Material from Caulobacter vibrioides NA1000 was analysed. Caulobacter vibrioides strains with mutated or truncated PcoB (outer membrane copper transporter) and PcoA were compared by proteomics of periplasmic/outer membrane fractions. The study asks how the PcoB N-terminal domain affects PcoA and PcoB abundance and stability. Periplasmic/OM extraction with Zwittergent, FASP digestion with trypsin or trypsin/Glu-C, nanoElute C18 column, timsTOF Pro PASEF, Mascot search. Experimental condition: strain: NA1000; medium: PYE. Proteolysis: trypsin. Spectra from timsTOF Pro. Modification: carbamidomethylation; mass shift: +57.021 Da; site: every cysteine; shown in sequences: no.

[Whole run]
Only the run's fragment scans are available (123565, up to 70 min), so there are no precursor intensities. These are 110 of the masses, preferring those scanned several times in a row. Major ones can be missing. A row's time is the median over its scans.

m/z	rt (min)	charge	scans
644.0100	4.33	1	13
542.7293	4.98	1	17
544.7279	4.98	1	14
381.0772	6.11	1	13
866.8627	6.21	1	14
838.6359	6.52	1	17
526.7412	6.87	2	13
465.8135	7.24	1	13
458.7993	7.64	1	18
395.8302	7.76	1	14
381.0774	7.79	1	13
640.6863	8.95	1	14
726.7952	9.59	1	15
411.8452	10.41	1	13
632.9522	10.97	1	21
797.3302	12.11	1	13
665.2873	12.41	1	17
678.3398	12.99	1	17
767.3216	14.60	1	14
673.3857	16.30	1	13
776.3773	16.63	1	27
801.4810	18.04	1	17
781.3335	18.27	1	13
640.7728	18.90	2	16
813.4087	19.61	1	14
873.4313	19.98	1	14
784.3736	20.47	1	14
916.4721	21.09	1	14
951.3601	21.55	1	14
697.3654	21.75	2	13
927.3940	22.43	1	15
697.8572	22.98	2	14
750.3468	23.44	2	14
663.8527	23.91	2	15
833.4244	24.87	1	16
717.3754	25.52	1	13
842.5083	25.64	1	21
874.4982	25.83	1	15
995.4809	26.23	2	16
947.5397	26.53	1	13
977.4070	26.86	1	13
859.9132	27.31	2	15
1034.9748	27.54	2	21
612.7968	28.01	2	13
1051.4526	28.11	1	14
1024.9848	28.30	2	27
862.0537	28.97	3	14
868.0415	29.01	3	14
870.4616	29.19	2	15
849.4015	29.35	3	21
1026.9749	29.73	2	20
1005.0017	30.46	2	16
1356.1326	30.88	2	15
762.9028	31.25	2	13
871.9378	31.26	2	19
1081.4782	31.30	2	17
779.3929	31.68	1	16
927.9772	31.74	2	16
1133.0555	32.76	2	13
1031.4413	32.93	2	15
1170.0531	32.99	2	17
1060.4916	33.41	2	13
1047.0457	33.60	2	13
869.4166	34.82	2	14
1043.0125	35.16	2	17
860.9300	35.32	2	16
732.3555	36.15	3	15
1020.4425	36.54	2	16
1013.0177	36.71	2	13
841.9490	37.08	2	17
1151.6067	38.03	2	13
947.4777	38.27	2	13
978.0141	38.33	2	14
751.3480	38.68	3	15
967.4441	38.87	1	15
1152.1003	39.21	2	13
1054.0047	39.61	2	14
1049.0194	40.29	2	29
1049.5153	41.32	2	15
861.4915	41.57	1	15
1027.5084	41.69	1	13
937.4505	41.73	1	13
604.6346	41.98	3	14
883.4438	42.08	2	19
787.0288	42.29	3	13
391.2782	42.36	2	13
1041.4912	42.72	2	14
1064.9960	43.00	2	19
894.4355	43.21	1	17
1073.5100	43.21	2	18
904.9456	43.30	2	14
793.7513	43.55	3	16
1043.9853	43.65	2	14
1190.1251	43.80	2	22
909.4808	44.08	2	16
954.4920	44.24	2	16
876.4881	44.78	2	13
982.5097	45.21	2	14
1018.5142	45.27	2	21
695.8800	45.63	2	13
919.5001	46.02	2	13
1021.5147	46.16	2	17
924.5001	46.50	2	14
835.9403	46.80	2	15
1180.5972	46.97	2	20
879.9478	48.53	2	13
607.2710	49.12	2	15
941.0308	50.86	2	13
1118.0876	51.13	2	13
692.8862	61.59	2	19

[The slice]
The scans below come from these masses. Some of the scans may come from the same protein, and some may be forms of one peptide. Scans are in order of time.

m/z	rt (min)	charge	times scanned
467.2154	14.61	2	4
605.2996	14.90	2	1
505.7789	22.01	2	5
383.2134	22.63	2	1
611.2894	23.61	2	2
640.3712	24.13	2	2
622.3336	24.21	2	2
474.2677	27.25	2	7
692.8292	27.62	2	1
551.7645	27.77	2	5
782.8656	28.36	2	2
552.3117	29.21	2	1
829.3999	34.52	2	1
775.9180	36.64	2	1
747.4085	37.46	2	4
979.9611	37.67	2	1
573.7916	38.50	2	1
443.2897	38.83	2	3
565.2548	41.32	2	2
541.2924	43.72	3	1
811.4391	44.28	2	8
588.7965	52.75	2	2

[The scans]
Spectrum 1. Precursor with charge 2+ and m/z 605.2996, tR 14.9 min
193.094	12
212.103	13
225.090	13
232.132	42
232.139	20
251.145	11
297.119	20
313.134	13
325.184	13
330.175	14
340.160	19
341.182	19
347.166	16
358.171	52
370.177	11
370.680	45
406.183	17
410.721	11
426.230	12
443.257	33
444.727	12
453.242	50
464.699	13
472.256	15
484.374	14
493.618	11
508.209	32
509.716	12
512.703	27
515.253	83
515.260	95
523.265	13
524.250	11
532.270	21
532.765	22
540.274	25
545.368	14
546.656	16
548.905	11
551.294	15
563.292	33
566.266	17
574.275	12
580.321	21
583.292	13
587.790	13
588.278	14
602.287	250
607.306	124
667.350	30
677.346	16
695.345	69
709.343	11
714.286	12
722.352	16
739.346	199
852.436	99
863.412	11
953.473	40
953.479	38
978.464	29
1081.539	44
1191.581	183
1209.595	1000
Ions assigned: y2 +GR 232.139 | y3 +D 347.166 | y5 +PA 515.260 | y6 +S 602.287 | y7 +H 739.346 | y7++ 370.177 | y8 +L 852.436 | y9 +T 953.479 | y10 +Q 1081.539 | b4 358.171 | b7 +LHS 695.345 | b10 +PAD 978.464 | y10-H2O++ 532.270 | b4-H2O 340.160 | b5-H2O 453.242 | a4 330.175 | a7 667.350 | p 1209.595
Best hit: GAQTLHSPADGR - secure
Protein: TonB-dependent receptor (CCNA_01859, A0A0H3C8C8)

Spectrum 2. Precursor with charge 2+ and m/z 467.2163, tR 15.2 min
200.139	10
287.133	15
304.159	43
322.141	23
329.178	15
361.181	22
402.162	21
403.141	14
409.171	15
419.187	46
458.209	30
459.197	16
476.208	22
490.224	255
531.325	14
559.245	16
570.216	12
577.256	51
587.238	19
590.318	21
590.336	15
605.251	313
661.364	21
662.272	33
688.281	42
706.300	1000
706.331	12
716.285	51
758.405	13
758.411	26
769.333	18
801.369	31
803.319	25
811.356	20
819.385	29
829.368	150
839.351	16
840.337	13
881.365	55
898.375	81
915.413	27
Ions assigned: y2 +RE 304.159 | y3 +D 419.187 | y4 +A 490.224 | y5 +D 605.251 | y6 +T 706.300 | y7 +L 819.385 | b3 +NLT 329.178 | y2-NH3 287.133 | y3-NH3 402.162 | y5-H2O 587.238 | y6-H2O 688.281 | y7-H2O 801.369 | b7-NH3 769.333 | a2 200.139 | p-H2O++ 458.209 | int(TDAD) 403.141
Best hit: NLTDADRE - secure
Protein: TonB-dependent receptor (CCNA_01859, A0A0H3C8C8)

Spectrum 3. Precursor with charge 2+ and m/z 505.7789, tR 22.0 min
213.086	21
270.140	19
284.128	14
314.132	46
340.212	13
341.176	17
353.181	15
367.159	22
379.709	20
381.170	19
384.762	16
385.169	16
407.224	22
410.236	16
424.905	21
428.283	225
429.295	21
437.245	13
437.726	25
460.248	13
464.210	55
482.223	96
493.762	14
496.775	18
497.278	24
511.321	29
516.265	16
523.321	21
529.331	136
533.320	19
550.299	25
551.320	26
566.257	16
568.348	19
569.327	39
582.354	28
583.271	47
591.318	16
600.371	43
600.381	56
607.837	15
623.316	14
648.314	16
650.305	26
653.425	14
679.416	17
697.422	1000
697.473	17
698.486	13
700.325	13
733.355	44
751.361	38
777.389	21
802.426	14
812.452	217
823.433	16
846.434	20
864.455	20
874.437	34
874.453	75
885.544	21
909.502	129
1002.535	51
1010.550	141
Ions assigned: y4 428.283 | y5 +T 529.331 | y6 +A 600.371 | y7 +P 697.422 | y8 +D 812.452 | y9 +P 909.502 | b3 +TPD 314.132 | b5 +PA 482.223 | b6 +T 583.271 | b8 +PA 751.361 | b9 +L 864.455 | y5-H2O 511.321 | y6-H2O 582.354 | y7-H2O 679.416 | y7-H2O++ 340.212 | b5-H2O 464.210 | b8-H2O 733.355 | b9-H2O 846.434 | p-H2O++ 496.775 | p 1010.550 | int(PD) 213.086 | int(DPAT) 385.169 | int(PATPAL) 551.320
Best hit: TPDPATPALK - secure
Protein: TonB-dependent receptor (CCNA_01859, A0A0H3C8C8)

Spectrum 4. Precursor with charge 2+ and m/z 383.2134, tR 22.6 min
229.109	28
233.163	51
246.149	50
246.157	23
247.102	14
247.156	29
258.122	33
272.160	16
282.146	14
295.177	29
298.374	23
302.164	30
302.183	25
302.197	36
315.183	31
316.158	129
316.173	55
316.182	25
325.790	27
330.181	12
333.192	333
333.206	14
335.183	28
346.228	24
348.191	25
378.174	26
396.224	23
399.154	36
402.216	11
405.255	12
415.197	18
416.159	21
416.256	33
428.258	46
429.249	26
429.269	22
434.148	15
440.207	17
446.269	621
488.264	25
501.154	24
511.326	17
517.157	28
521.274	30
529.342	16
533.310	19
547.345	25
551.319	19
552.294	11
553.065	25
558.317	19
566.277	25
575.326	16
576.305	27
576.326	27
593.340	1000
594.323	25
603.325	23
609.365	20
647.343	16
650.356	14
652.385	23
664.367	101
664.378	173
Ions assigned: y2 +AR 246.157 | y3 +S 333.192 | y4 +I 446.269 | y5 +F 593.340 | y6 +A 664.378 | y3-H2O 315.183 | y3-NH3 316.158 | y4-H2O 428.258 | y4-NH3 429.249 | y5-H2O 575.326 | y5-NH3 576.305 | y6-NH3 647.343 | int(ISA) 272.160 | int(FIS-H2O) 330.181 | int(FIS) 348.191
Best hit: TAFISAR - secure
Protein: TonB-dependent receptor (CCNA_01859, A0A0H3C8C8)

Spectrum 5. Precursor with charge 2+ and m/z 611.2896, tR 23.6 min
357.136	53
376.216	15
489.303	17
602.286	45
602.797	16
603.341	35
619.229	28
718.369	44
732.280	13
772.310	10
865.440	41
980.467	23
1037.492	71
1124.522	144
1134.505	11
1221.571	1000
Ions assigned: y4 376.216 | y5 +L 489.303 | y6 +N 603.341 | y7 +D 718.369 | y8 +F 865.440 | y9 +D 980.467 | y10 +G 1037.492 | y11 +S 1124.522 | b4 357.136 | b6 +FD 619.229 | p-H2O++ 602.286 | p 1221.571
Best hit: PSGDFDNLGATK - secure
Protein: TonB-dependent receptor (CCNA_01859, A0A0H3C8C8)

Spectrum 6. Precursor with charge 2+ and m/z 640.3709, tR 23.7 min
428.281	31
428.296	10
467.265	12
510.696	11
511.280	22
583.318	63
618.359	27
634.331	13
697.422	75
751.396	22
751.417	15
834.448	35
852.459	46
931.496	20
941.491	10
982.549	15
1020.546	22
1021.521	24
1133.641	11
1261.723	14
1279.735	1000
Relative to scan 3, this peptide measures about 269.18 Da heavier. The peaks in common include scan 3's y4 and y7. Shifted by that mass: scan 3's b3 to 583.318 (b5 here), b5 to 751.417 (b7 here), b6 to 852.459 (b8 here), b8 to 1020.546 (b10 here), b9 to 1133.641 (b11 here).
Ions assigned: y4 428.281 | y7 +PAT 697.422 | b5 583.318 | b7 +PA 751.417 | b8 +T 852.459 | b10 +PA 1020.546 | b11 +L 1133.641 | b8-H2O 834.448 | b9-H2O 931.496 | p 1279.735
Best hit: IRTPDPATPALK - probable
Protein: TonB-dependent receptor (CCNA_01859, A0A0H3C8C8)

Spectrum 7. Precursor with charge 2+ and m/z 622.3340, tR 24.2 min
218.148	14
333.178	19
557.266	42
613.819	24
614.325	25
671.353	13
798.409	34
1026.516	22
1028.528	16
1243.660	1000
Ions assigned: y2 +AK 218.148 | y3 +D 333.178 | b5 557.266 | b7 +LQ 798.409 | b9 +ID 1026.516 | p-NH3++ 613.819 | p 1243.660 | p-NH3++ 13C 614.325
Best hit: REGVDLQIDAK - probable
Protein: TonB-dependent receptor (CCNA_01859, A0A0H3C8C8)

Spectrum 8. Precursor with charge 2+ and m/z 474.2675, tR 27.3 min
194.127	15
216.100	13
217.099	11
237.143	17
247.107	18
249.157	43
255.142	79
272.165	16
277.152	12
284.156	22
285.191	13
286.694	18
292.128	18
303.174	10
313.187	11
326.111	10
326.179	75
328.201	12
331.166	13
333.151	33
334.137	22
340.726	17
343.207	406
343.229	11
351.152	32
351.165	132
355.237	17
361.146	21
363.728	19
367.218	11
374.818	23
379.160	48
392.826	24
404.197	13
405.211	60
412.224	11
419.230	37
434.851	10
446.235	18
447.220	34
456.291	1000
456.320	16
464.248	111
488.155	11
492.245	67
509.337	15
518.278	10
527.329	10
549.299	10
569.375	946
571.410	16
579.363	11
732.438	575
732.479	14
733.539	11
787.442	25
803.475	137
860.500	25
Ions assigned: y3 +APR 343.207 | y4 +I 456.291 | y5 +L 569.375 | y5++ 285.191 | y6 +Y 732.438 | y7 +A 803.475 | y8 +G 860.500 | b3 +SGA 216.100 | b4 +Y 379.160 | b5 +L 492.245 | y2-NH3 255.142 | y3-NH3 326.179 | b4-H2O 361.146 | a4 351.165 | a5 464.248 | int(YL-CO) 249.157 | int(YL) 277.152 | int(GAY) 292.128 | int(GAYL) 405.211
Best hit: SGAYLIAPR - secure
Protein: TonB-dependent receptor (CCNA_01859, A0A0H3C8C8)

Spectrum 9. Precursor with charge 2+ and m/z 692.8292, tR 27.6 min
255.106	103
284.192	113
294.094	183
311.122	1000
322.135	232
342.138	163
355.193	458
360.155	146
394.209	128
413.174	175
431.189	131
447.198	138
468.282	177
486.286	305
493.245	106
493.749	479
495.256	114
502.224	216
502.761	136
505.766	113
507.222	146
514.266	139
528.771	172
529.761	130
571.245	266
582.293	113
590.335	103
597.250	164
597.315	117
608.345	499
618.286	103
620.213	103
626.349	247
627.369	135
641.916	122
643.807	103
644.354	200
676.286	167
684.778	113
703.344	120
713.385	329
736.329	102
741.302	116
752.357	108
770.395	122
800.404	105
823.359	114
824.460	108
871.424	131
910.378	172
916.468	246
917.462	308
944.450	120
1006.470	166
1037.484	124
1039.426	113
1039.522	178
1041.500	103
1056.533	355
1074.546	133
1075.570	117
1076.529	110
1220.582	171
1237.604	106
Ions assigned: y2 +YE 311.122 | y5 +QSA 597.250 | y7 +SG 741.302 | b5 486.286 | b7 +SA 644.354 | b10 +SGQ 916.468 | b12 +SA 1074.546 | b13 +Y 1237.604 | y11-H2O 1039.426 | b5-H2O 468.282 | b7-H2O 626.349 | b8-H2O 713.385 | b9-H2O 770.395 | b12-H2O 1056.533 | b13-NH3 1220.582 | int(SAY) 322.135
Best hit: LTLSASASGQSAYE - probable
Protein: TonB-dependent receptor (CCNA_01859, A0A0H3C8C8)

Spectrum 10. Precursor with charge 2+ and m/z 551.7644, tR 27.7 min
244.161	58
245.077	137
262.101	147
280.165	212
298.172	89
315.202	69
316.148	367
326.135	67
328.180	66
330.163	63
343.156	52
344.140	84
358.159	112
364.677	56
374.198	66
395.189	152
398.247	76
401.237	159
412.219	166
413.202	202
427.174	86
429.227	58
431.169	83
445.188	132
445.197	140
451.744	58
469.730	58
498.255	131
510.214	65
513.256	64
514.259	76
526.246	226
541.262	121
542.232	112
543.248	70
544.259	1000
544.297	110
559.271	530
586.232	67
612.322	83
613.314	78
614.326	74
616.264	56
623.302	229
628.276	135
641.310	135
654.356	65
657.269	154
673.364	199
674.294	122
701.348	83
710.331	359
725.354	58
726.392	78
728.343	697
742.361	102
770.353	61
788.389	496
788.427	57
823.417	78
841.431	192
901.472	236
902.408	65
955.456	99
Ions assigned: y2 +NE 262.101 | y5 +PSI 559.271 | y6 +D 674.294 | y8 +DL 902.408 | b3 +VTD 316.148 | b4 +L 429.227 | b5 +D 544.259 | b6 +P 641.310 | b7 +S 728.343 | b8 +I 841.431 | b9 +N 955.456 | y2-NH3 245.077 | y3-NH3 358.159 | y4-NH3 445.197 | y5-H2O 541.262 | y5-NH3 542.232 | y6-NH3 657.269 | y7-NH3 770.353 | b5-H2O 526.246 | b6-H2O 623.302 | b7-H2O 710.331 | b8-H2O 823.417 | a4 401.237 | a6 613.314 | p-NH3++ 543.248 | int(PSI-H2O) 280.165 | int(PSI) 298.172 | int(TDL) 330.163 | int(DLD) 344.140 | int(PSIN) 412.219 | int(LDPS) 413.202 | int(TDLD) 445.188
Best hit: VTDLDPSINE - secure
Protein: TonB-dependent receptor (CCNA_01859, A0A0H3C8C8)

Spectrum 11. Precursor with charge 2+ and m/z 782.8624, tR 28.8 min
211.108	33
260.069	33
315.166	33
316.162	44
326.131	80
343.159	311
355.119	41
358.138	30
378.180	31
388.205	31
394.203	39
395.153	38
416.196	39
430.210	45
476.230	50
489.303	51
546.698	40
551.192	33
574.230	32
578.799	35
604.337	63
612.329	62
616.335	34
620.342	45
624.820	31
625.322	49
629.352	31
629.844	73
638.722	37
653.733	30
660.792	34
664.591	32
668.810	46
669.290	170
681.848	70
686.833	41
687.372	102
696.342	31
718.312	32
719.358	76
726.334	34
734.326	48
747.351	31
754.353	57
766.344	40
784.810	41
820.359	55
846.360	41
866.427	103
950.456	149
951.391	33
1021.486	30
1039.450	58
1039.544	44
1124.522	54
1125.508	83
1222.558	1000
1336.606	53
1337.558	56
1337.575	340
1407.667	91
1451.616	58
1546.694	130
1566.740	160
Ions assigned: y5 489.303 | y6 +N[Deamidated] 604.337 | y7 +D 719.358 | y8 +F 866.427 | y11 +SGD 1125.508 | y12 +P 1222.558 | y13 +D 1337.575 | y13++ 669.290 | y14 +N 1451.616 | b3 +LND 343.159 | b8 846.360 | y13-NH3++ 660.792 | b2-NH3 211.108 | b3-NH3 326.131 | a3 315.166
Best hit: LNDPSGDFDN[Deamidated]LGATK - secure
Protein: TonB-dependent receptor (CCNA_01859, A0A0H3C8C8)

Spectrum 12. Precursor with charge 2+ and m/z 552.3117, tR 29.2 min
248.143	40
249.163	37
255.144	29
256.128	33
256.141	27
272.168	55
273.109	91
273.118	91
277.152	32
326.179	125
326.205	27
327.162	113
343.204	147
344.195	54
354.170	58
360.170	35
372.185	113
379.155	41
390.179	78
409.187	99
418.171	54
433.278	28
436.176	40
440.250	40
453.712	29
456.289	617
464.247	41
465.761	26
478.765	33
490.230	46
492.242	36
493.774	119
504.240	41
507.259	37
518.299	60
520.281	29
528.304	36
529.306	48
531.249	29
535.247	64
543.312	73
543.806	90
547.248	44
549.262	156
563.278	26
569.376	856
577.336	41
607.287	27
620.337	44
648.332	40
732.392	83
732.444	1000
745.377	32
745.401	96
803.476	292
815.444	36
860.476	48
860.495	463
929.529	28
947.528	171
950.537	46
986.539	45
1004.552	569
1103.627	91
Compared with scan 8, this peptide measures about 156.09 Da heavier. Shared peaks include scan 8's y3, y4, y5, y6, y7 and y8. Shifted by that mass: that scan's b3 to 372.185 (b5 here), b4 to 535.247 (b6 here), b5 to 648.332 (b7 here).
Ions assigned: y2 +PR 272.168 | y3 +A 343.204 | y4 +I 456.289 | y5 +L 569.376 | y6 +Y 732.444 | y7 +A 803.476 | y8 +G 860.495 | y9 +S 947.528 | y10 +G 1004.552 | b5 372.185 | b6 +Y 535.247 | b7 +L 648.332 | y2-NH3 255.144 | y3-NH3 326.179 | y9-H2O 929.529 | y9-NH3++ 465.761 | y10-H2O 986.539 | y10-H2O++ 493.774 | b5-H2O 354.170 | a7 620.337 | p-H2O++ 543.312 | p-NH3++ 543.806 | int(GSGA) 273.118 | int(YL) 277.152
Best hit: VGSGAYLIAPR - secure
Protein: TonB-dependent receptor (CCNA_01859, A0A0H3C8C8)

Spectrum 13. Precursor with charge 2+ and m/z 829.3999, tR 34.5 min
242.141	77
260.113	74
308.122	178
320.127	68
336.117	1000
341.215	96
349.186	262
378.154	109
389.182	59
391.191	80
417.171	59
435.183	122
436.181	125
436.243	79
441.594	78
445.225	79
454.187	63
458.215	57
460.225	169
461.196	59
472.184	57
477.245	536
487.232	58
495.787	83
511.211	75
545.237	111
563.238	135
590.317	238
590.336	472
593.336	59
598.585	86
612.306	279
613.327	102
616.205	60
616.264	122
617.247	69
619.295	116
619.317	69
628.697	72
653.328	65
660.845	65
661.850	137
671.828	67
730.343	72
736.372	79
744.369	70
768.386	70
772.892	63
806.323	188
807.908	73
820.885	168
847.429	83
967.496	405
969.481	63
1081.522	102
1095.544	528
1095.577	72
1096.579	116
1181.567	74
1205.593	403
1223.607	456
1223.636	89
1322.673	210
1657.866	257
Ions assigned: y3 +MAK 349.186 | y4 +Q 477.245 | y5 +I 590.336 | y8 +DYV 967.496 | y9 +Q 1095.544 | y10 +Q 1223.607 | y10++ 612.306 | y11 +V 1322.673 | y11++ 661.850 | b3 +DGY 336.117 | b4 +V 435.183 | b5 +Q 563.238 | b7 +QD 806.323 | b10 +YVI 1181.567 | y4-NH3 460.225 | y10-H2O 1205.593 | y11-NH3++ 653.328 | b4-H2O 417.171 | b5-H2O 545.237 | a3 308.122 | p-NH3++ 820.885 | int(VIQ) 341.215
Best hit: DGYVQQDYVIQMAK - secure
Protein: Methyltransferase (CCNA_02339, A0A0H3C9K3)

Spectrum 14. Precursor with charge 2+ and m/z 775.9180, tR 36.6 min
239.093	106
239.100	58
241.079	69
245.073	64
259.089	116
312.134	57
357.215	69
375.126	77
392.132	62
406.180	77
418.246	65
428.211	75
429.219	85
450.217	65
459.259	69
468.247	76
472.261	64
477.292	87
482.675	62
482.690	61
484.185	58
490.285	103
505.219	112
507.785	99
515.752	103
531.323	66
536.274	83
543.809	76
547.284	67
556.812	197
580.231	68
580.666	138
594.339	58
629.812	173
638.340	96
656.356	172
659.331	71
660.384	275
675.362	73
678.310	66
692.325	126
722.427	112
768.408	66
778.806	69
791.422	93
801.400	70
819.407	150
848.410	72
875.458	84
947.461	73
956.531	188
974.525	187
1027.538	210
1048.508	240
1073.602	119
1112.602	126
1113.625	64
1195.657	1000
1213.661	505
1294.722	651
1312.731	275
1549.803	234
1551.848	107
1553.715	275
Ions assigned: y2 +YG 239.100 | b6 660.384 | b9 +PAQ 956.531 | b11 +GV 1112.602 | b11++ 556.812 | b12 +T 1213.661 | b13 +V 1312.731 | b12-H2O 1195.657 | b13-H2O 1294.722
Best hit: FSVAVRPAQGVTVYG - favoured
Protein: TonB-dependent receptor (CCNA_01859, A0A0H3C8C8), if the peptide is right

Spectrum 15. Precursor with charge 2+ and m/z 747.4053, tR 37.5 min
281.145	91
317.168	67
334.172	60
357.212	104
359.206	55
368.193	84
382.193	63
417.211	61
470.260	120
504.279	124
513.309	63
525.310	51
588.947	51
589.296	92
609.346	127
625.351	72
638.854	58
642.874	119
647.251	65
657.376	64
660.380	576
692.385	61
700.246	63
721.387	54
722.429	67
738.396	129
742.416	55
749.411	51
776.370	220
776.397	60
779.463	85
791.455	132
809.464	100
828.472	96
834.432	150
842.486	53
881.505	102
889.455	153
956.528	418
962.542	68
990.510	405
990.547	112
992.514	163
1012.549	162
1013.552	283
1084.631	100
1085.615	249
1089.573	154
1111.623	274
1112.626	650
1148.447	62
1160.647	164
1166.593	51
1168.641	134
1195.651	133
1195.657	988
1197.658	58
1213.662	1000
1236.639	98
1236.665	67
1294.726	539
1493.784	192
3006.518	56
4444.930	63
Ions assigned: y2 +VY 281.145 | y3 +T 382.193 | y8 834.432 | y9 +R 990.547 | y11 +AV 1160.647 | b3 +FSV 334.172 | b5 +AV 504.279 | b6 +R 660.380 | b8 +PA 828.472 | b9 +Q 956.528 | b10 +G 1013.552 | b11 +V 1112.626 | b12 +T 1213.662 | b9-NH3++ 470.260 | b12-H2O 1195.657 | b13-H2O 1294.726 | p-H2O++ 738.396 | int(SVAV) 357.212
Best hit: FSVAVRPAQGVTVY - secure
Protein: TonB-dependent receptor (CCNA_01859, A0A0H3C8C8)

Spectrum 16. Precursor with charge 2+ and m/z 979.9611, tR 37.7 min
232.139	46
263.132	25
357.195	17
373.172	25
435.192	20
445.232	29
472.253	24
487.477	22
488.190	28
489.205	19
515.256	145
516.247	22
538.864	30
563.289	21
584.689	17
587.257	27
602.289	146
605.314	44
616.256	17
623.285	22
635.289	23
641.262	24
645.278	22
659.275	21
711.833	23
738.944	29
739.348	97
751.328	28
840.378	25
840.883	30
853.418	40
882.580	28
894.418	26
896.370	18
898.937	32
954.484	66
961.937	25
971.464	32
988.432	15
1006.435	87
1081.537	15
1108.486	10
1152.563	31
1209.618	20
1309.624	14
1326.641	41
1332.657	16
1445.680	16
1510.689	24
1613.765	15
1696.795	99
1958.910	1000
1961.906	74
Compared with scan 1, the neutral mass is about 749.32 Da heavier. Recurring here: that scan's y2, y5, y6, y7 and y10.
Ions assigned: y2 +GR 232.139 | y5 +PAD 515.256 | y6 +S 602.289 | y7 +H 739.348 | y10 +QTL 1081.537 | y11 +A 1152.563 | y12 +G 1209.618 | y12++ 605.314 | y14 +WD 1510.689 | y15 +W 1696.795 | b4 635.289 | b8 1006.435 | y15-NH3++ 840.378 | b8-H2O 988.432 | p-NH3++ 971.464 | p 1958.910 | int(WWD) 488.190 | int(VWWD) 587.257 | y15-NH3++ 13C 840.883
Best hit: YVWWDGAQTLHSPADGR - secure
Protein: TonB-dependent receptor (CCNA_01859, A0A0H3C8C8)

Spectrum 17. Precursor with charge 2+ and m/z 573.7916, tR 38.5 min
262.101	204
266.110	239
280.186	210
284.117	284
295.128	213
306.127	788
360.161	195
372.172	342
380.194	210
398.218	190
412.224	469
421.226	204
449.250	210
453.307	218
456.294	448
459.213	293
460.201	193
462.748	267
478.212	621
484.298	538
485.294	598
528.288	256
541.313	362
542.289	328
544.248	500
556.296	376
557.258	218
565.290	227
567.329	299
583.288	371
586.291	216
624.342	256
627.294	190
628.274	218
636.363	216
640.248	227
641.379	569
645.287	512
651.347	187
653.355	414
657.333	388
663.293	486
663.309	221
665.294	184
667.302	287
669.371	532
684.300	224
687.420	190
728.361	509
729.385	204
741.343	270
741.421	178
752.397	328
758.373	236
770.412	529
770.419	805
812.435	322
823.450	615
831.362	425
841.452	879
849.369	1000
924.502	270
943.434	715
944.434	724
Ions assigned: y3 +TGE 306.127 | y5 +TA 478.212 | y7 +GQ 663.293 | y8 +W 849.369 | b4 484.298 | b5 +G 541.313 | b6 +Q 669.371 | b7 +T 770.419 | b8 +A 841.452 | y5-H2O 460.201 | y7-H2O 645.287 | y8-H2O 831.362 | y9-H2O 944.434 | b7-H2O 752.397 | b8-H2O 823.450 | b9-H2O 924.502 | a4 456.294 | a6 641.379
Best hit: LAIWGQTATGE - secure
Protein: TonB-dependent receptor (CCNA_01859, A0A0H3C8C8)

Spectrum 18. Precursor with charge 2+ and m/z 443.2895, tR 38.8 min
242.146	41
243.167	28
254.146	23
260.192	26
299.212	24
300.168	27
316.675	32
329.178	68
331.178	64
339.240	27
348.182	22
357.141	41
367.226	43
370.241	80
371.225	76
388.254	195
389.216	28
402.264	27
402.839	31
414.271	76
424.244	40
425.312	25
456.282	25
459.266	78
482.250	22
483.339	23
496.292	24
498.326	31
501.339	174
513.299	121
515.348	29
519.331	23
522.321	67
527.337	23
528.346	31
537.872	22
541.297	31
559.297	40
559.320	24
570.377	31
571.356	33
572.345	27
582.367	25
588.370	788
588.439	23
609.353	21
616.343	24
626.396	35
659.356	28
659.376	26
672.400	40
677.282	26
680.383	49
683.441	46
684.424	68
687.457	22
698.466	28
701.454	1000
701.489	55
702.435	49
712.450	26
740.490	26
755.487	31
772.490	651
Ions assigned: y3 +QIK 388.254 | y4 +L 501.339 | y5 +S 588.370 | y6 +L 701.454 | y7 +A 772.490 | b5 498.326 | y2-NH3 243.167 | y3-H2O 370.241 | y3-NH3 371.225 | y6-H2O 683.441 | y6-NH3 684.424 | b6-NH3 609.353 | int(SLQ) 329.178
Best hit: LALSLQIK - secure
Protein: TonB-dependent receptor (CCNA_01859, A0A0H3C8C8)

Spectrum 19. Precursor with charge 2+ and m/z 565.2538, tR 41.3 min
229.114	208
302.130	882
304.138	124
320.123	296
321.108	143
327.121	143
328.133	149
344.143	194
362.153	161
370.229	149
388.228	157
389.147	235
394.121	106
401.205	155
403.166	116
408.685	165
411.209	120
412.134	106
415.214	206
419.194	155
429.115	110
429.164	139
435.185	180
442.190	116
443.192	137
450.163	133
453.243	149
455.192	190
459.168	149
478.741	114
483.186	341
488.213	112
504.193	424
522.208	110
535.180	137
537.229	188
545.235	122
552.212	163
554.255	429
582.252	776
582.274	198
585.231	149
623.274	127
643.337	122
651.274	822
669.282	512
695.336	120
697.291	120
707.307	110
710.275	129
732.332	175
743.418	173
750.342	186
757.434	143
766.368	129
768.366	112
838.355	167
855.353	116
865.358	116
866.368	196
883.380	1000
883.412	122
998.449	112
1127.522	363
Ions assigned: y3 +DLD 362.153 | b3 +FGD 320.123 | b4 +Y 483.186 | b5 +V 582.252 | b6 +S 669.282 | b7 +V 768.366 | b8 +D 883.380 | y3-H2O 344.143 | b6-H2O 651.274 | b7-H2O 750.342 | b8-H2O 865.358 | a4 455.192 | a5 554.255 | int(SVDL) 415.214 | int(GDYV) 435.185
Best hit: FGDYVSVDLD - secure
Protein: TonB-dependent receptor (CCNA_01859, A0A0H3C8C8)

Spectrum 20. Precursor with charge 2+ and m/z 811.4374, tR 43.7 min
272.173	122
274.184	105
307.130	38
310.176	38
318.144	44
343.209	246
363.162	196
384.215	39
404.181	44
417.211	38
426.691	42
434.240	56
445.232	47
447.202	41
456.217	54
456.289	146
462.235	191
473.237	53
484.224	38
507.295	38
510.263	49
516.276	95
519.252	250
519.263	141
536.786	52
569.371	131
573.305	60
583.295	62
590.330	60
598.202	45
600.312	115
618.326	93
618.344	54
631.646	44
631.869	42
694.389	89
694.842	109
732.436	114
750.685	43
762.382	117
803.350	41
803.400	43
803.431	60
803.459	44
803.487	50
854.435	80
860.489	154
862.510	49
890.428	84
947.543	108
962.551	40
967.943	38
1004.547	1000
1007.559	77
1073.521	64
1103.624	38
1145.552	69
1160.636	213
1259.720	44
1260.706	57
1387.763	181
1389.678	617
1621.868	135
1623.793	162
Relative to scan 12, the neutral mass is about 518.25 Da heavier. Shared peaks include scan 12's y3, y4, y5, y6, y7, y8, y9 and y10. Moved by the same mass: scan 12's b5 to 890.428 (b10 here).
Ions assigned: y2 +PR 272.173 | y3 +A 343.209 | y4 +I 456.289 | y5 +L 569.371 | y6 +Y 732.436 | y7 +A 803.487 | y8 +G 860.489 | y9 +S 947.543 | y10 +G 1004.547 | y11 +V 1103.624 | y12 +G 1160.636 | y13 +V 1259.720 | y14 +Q 1387.763 | y14++ 694.389 | b3 +SFQ 363.162 | b4 +V 462.235 | b5 +G 519.252 | b6 +V 618.326 | b8 +GS 762.382 | b10 +GA 890.428 | b6-H2O 600.312 | a4 434.240 | a6 590.330 | p 1621.868
Best hit: SFQVGVGSGAYLIAPR - secure
Protein: TonB-dependent receptor (CCNA_01859, A0A0H3C8C8)

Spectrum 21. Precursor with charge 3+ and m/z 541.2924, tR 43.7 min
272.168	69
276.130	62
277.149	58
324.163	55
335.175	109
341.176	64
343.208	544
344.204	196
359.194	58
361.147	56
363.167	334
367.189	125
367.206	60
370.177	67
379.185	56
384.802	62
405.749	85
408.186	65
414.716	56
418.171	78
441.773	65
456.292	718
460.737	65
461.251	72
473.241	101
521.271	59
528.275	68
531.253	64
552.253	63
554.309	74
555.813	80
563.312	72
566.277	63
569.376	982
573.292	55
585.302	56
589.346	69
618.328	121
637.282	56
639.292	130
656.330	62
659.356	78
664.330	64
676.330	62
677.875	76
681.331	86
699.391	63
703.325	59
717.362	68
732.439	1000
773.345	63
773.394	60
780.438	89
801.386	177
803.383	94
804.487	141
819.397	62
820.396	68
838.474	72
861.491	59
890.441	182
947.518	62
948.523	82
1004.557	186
Same neutral mass as scan 20, at another charge and at about the same time. Recurring here: that scan's b6, b10, y2, y3, y4, y5, y6 and y10.
Ions assigned: y2 +PR 272.168 | y3 +A 343.208 | y4 +I 456.292 | y5 +L 569.376 | y6 +Y 732.439 | y9 +SGA 947.518 | y10 +G 1004.557 | b3 +SFQ 363.167 | b6 +VGV 618.328 | b9 +GSG 819.397 | b10 +A 890.441 | b9-H2O 801.386 | a3 335.175
Best hit: SFQVGVGSGAYLIAPR - secure
Protein: TonB-dependent receptor (CCNA_01859, A0A0H3C8C8)

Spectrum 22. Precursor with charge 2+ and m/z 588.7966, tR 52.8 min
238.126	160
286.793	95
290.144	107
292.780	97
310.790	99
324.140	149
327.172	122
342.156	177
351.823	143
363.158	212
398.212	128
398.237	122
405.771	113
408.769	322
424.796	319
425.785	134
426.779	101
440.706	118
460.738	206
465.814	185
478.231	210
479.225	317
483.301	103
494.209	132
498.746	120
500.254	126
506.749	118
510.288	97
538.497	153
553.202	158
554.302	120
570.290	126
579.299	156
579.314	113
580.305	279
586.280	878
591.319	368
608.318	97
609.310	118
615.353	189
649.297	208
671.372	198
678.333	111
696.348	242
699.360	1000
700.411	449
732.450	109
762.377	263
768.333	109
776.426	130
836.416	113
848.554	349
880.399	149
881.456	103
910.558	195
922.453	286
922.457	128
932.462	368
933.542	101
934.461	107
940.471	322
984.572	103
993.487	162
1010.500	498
Ions assigned: nothing assigned
Best hit: no peptide assigned

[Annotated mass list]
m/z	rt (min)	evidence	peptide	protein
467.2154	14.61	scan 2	NLTDADRE	TonB-dependent receptor (A0A0H3C8C8)
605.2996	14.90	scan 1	GAQTLHSPADGR	TonB-dependent receptor (A0A0H3C8C8)
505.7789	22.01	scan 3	TPDPATPALK	TonB-dependent receptor (A0A0H3C8C8)
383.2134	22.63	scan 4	TAFISAR	TonB-dependent receptor (A0A0H3C8C8)
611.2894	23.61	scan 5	PSGDFDNLGATK	TonB-dependent receptor (A0A0H3C8C8)
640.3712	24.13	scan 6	IRTPDPATPALK	TonB-dependent receptor (A0A0H3C8C8)
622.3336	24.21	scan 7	REGVDLQIDAK	TonB-dependent receptor (A0A0H3C8C8)
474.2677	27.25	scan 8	SGAYLIAPR	TonB-dependent receptor (A0A0H3C8C8)
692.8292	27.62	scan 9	LTLSASASGQSAYE	TonB-dependent receptor (A0A0H3C8C8)
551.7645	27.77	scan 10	VTDLDPSINE	TonB-dependent receptor (A0A0H3C8C8)
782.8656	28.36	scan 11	LNDPSGDFDN[Deamidated]LGATK	TonB-dependent receptor (A0A0H3C8C8)
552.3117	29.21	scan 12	VGSGAYLIAPR	TonB-dependent receptor (A0A0H3C8C8)
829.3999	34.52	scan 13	DGYVQQDYVIQMAK	Methyltransferase (A0A0H3C9K3)
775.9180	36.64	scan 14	FSVAVRPAQGVTVYG (uncertain)	TonB-dependent receptor (A0A0H3C8C8), if the peptide is right
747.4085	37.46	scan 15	FSVAVRPAQGVTVY	TonB-dependent receptor (A0A0H3C8C8)
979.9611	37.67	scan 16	YVWWDGAQTLHSPADGR	TonB-dependent receptor (A0A0H3C8C8)
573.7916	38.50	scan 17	LAIWGQTATGE	TonB-dependent receptor (A0A0H3C8C8)
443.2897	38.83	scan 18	LALSLQIK	TonB-dependent receptor (A0A0H3C8C8)
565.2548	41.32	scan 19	FGDYVSVDLD	TonB-dependent receptor (A0A0H3C8C8)
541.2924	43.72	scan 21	SFQVGVGSGAYLIAPR	TonB-dependent receptor (A0A0H3C8C8)
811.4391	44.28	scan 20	SFQVGVGSGAYLIAPR	TonB-dependent receptor (A0A0H3C8C8)
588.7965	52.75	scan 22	unlabelled	-

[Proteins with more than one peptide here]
- Scans 1, 2, 3, 4, 5, 6, 7, 8, 9, 10, 11, 12, 15, 16, 17, 18, 19, 20 and 21: 18 peptides of TonB-dependent receptor (CCNA_01859, A0A0H3C8C8). These scans cover residues 439-452, 458-483, 501-511, 516-541, 559-570, 594-607, 617-626 and 635-674 of its 677 residues. Scan 14 may belong here too.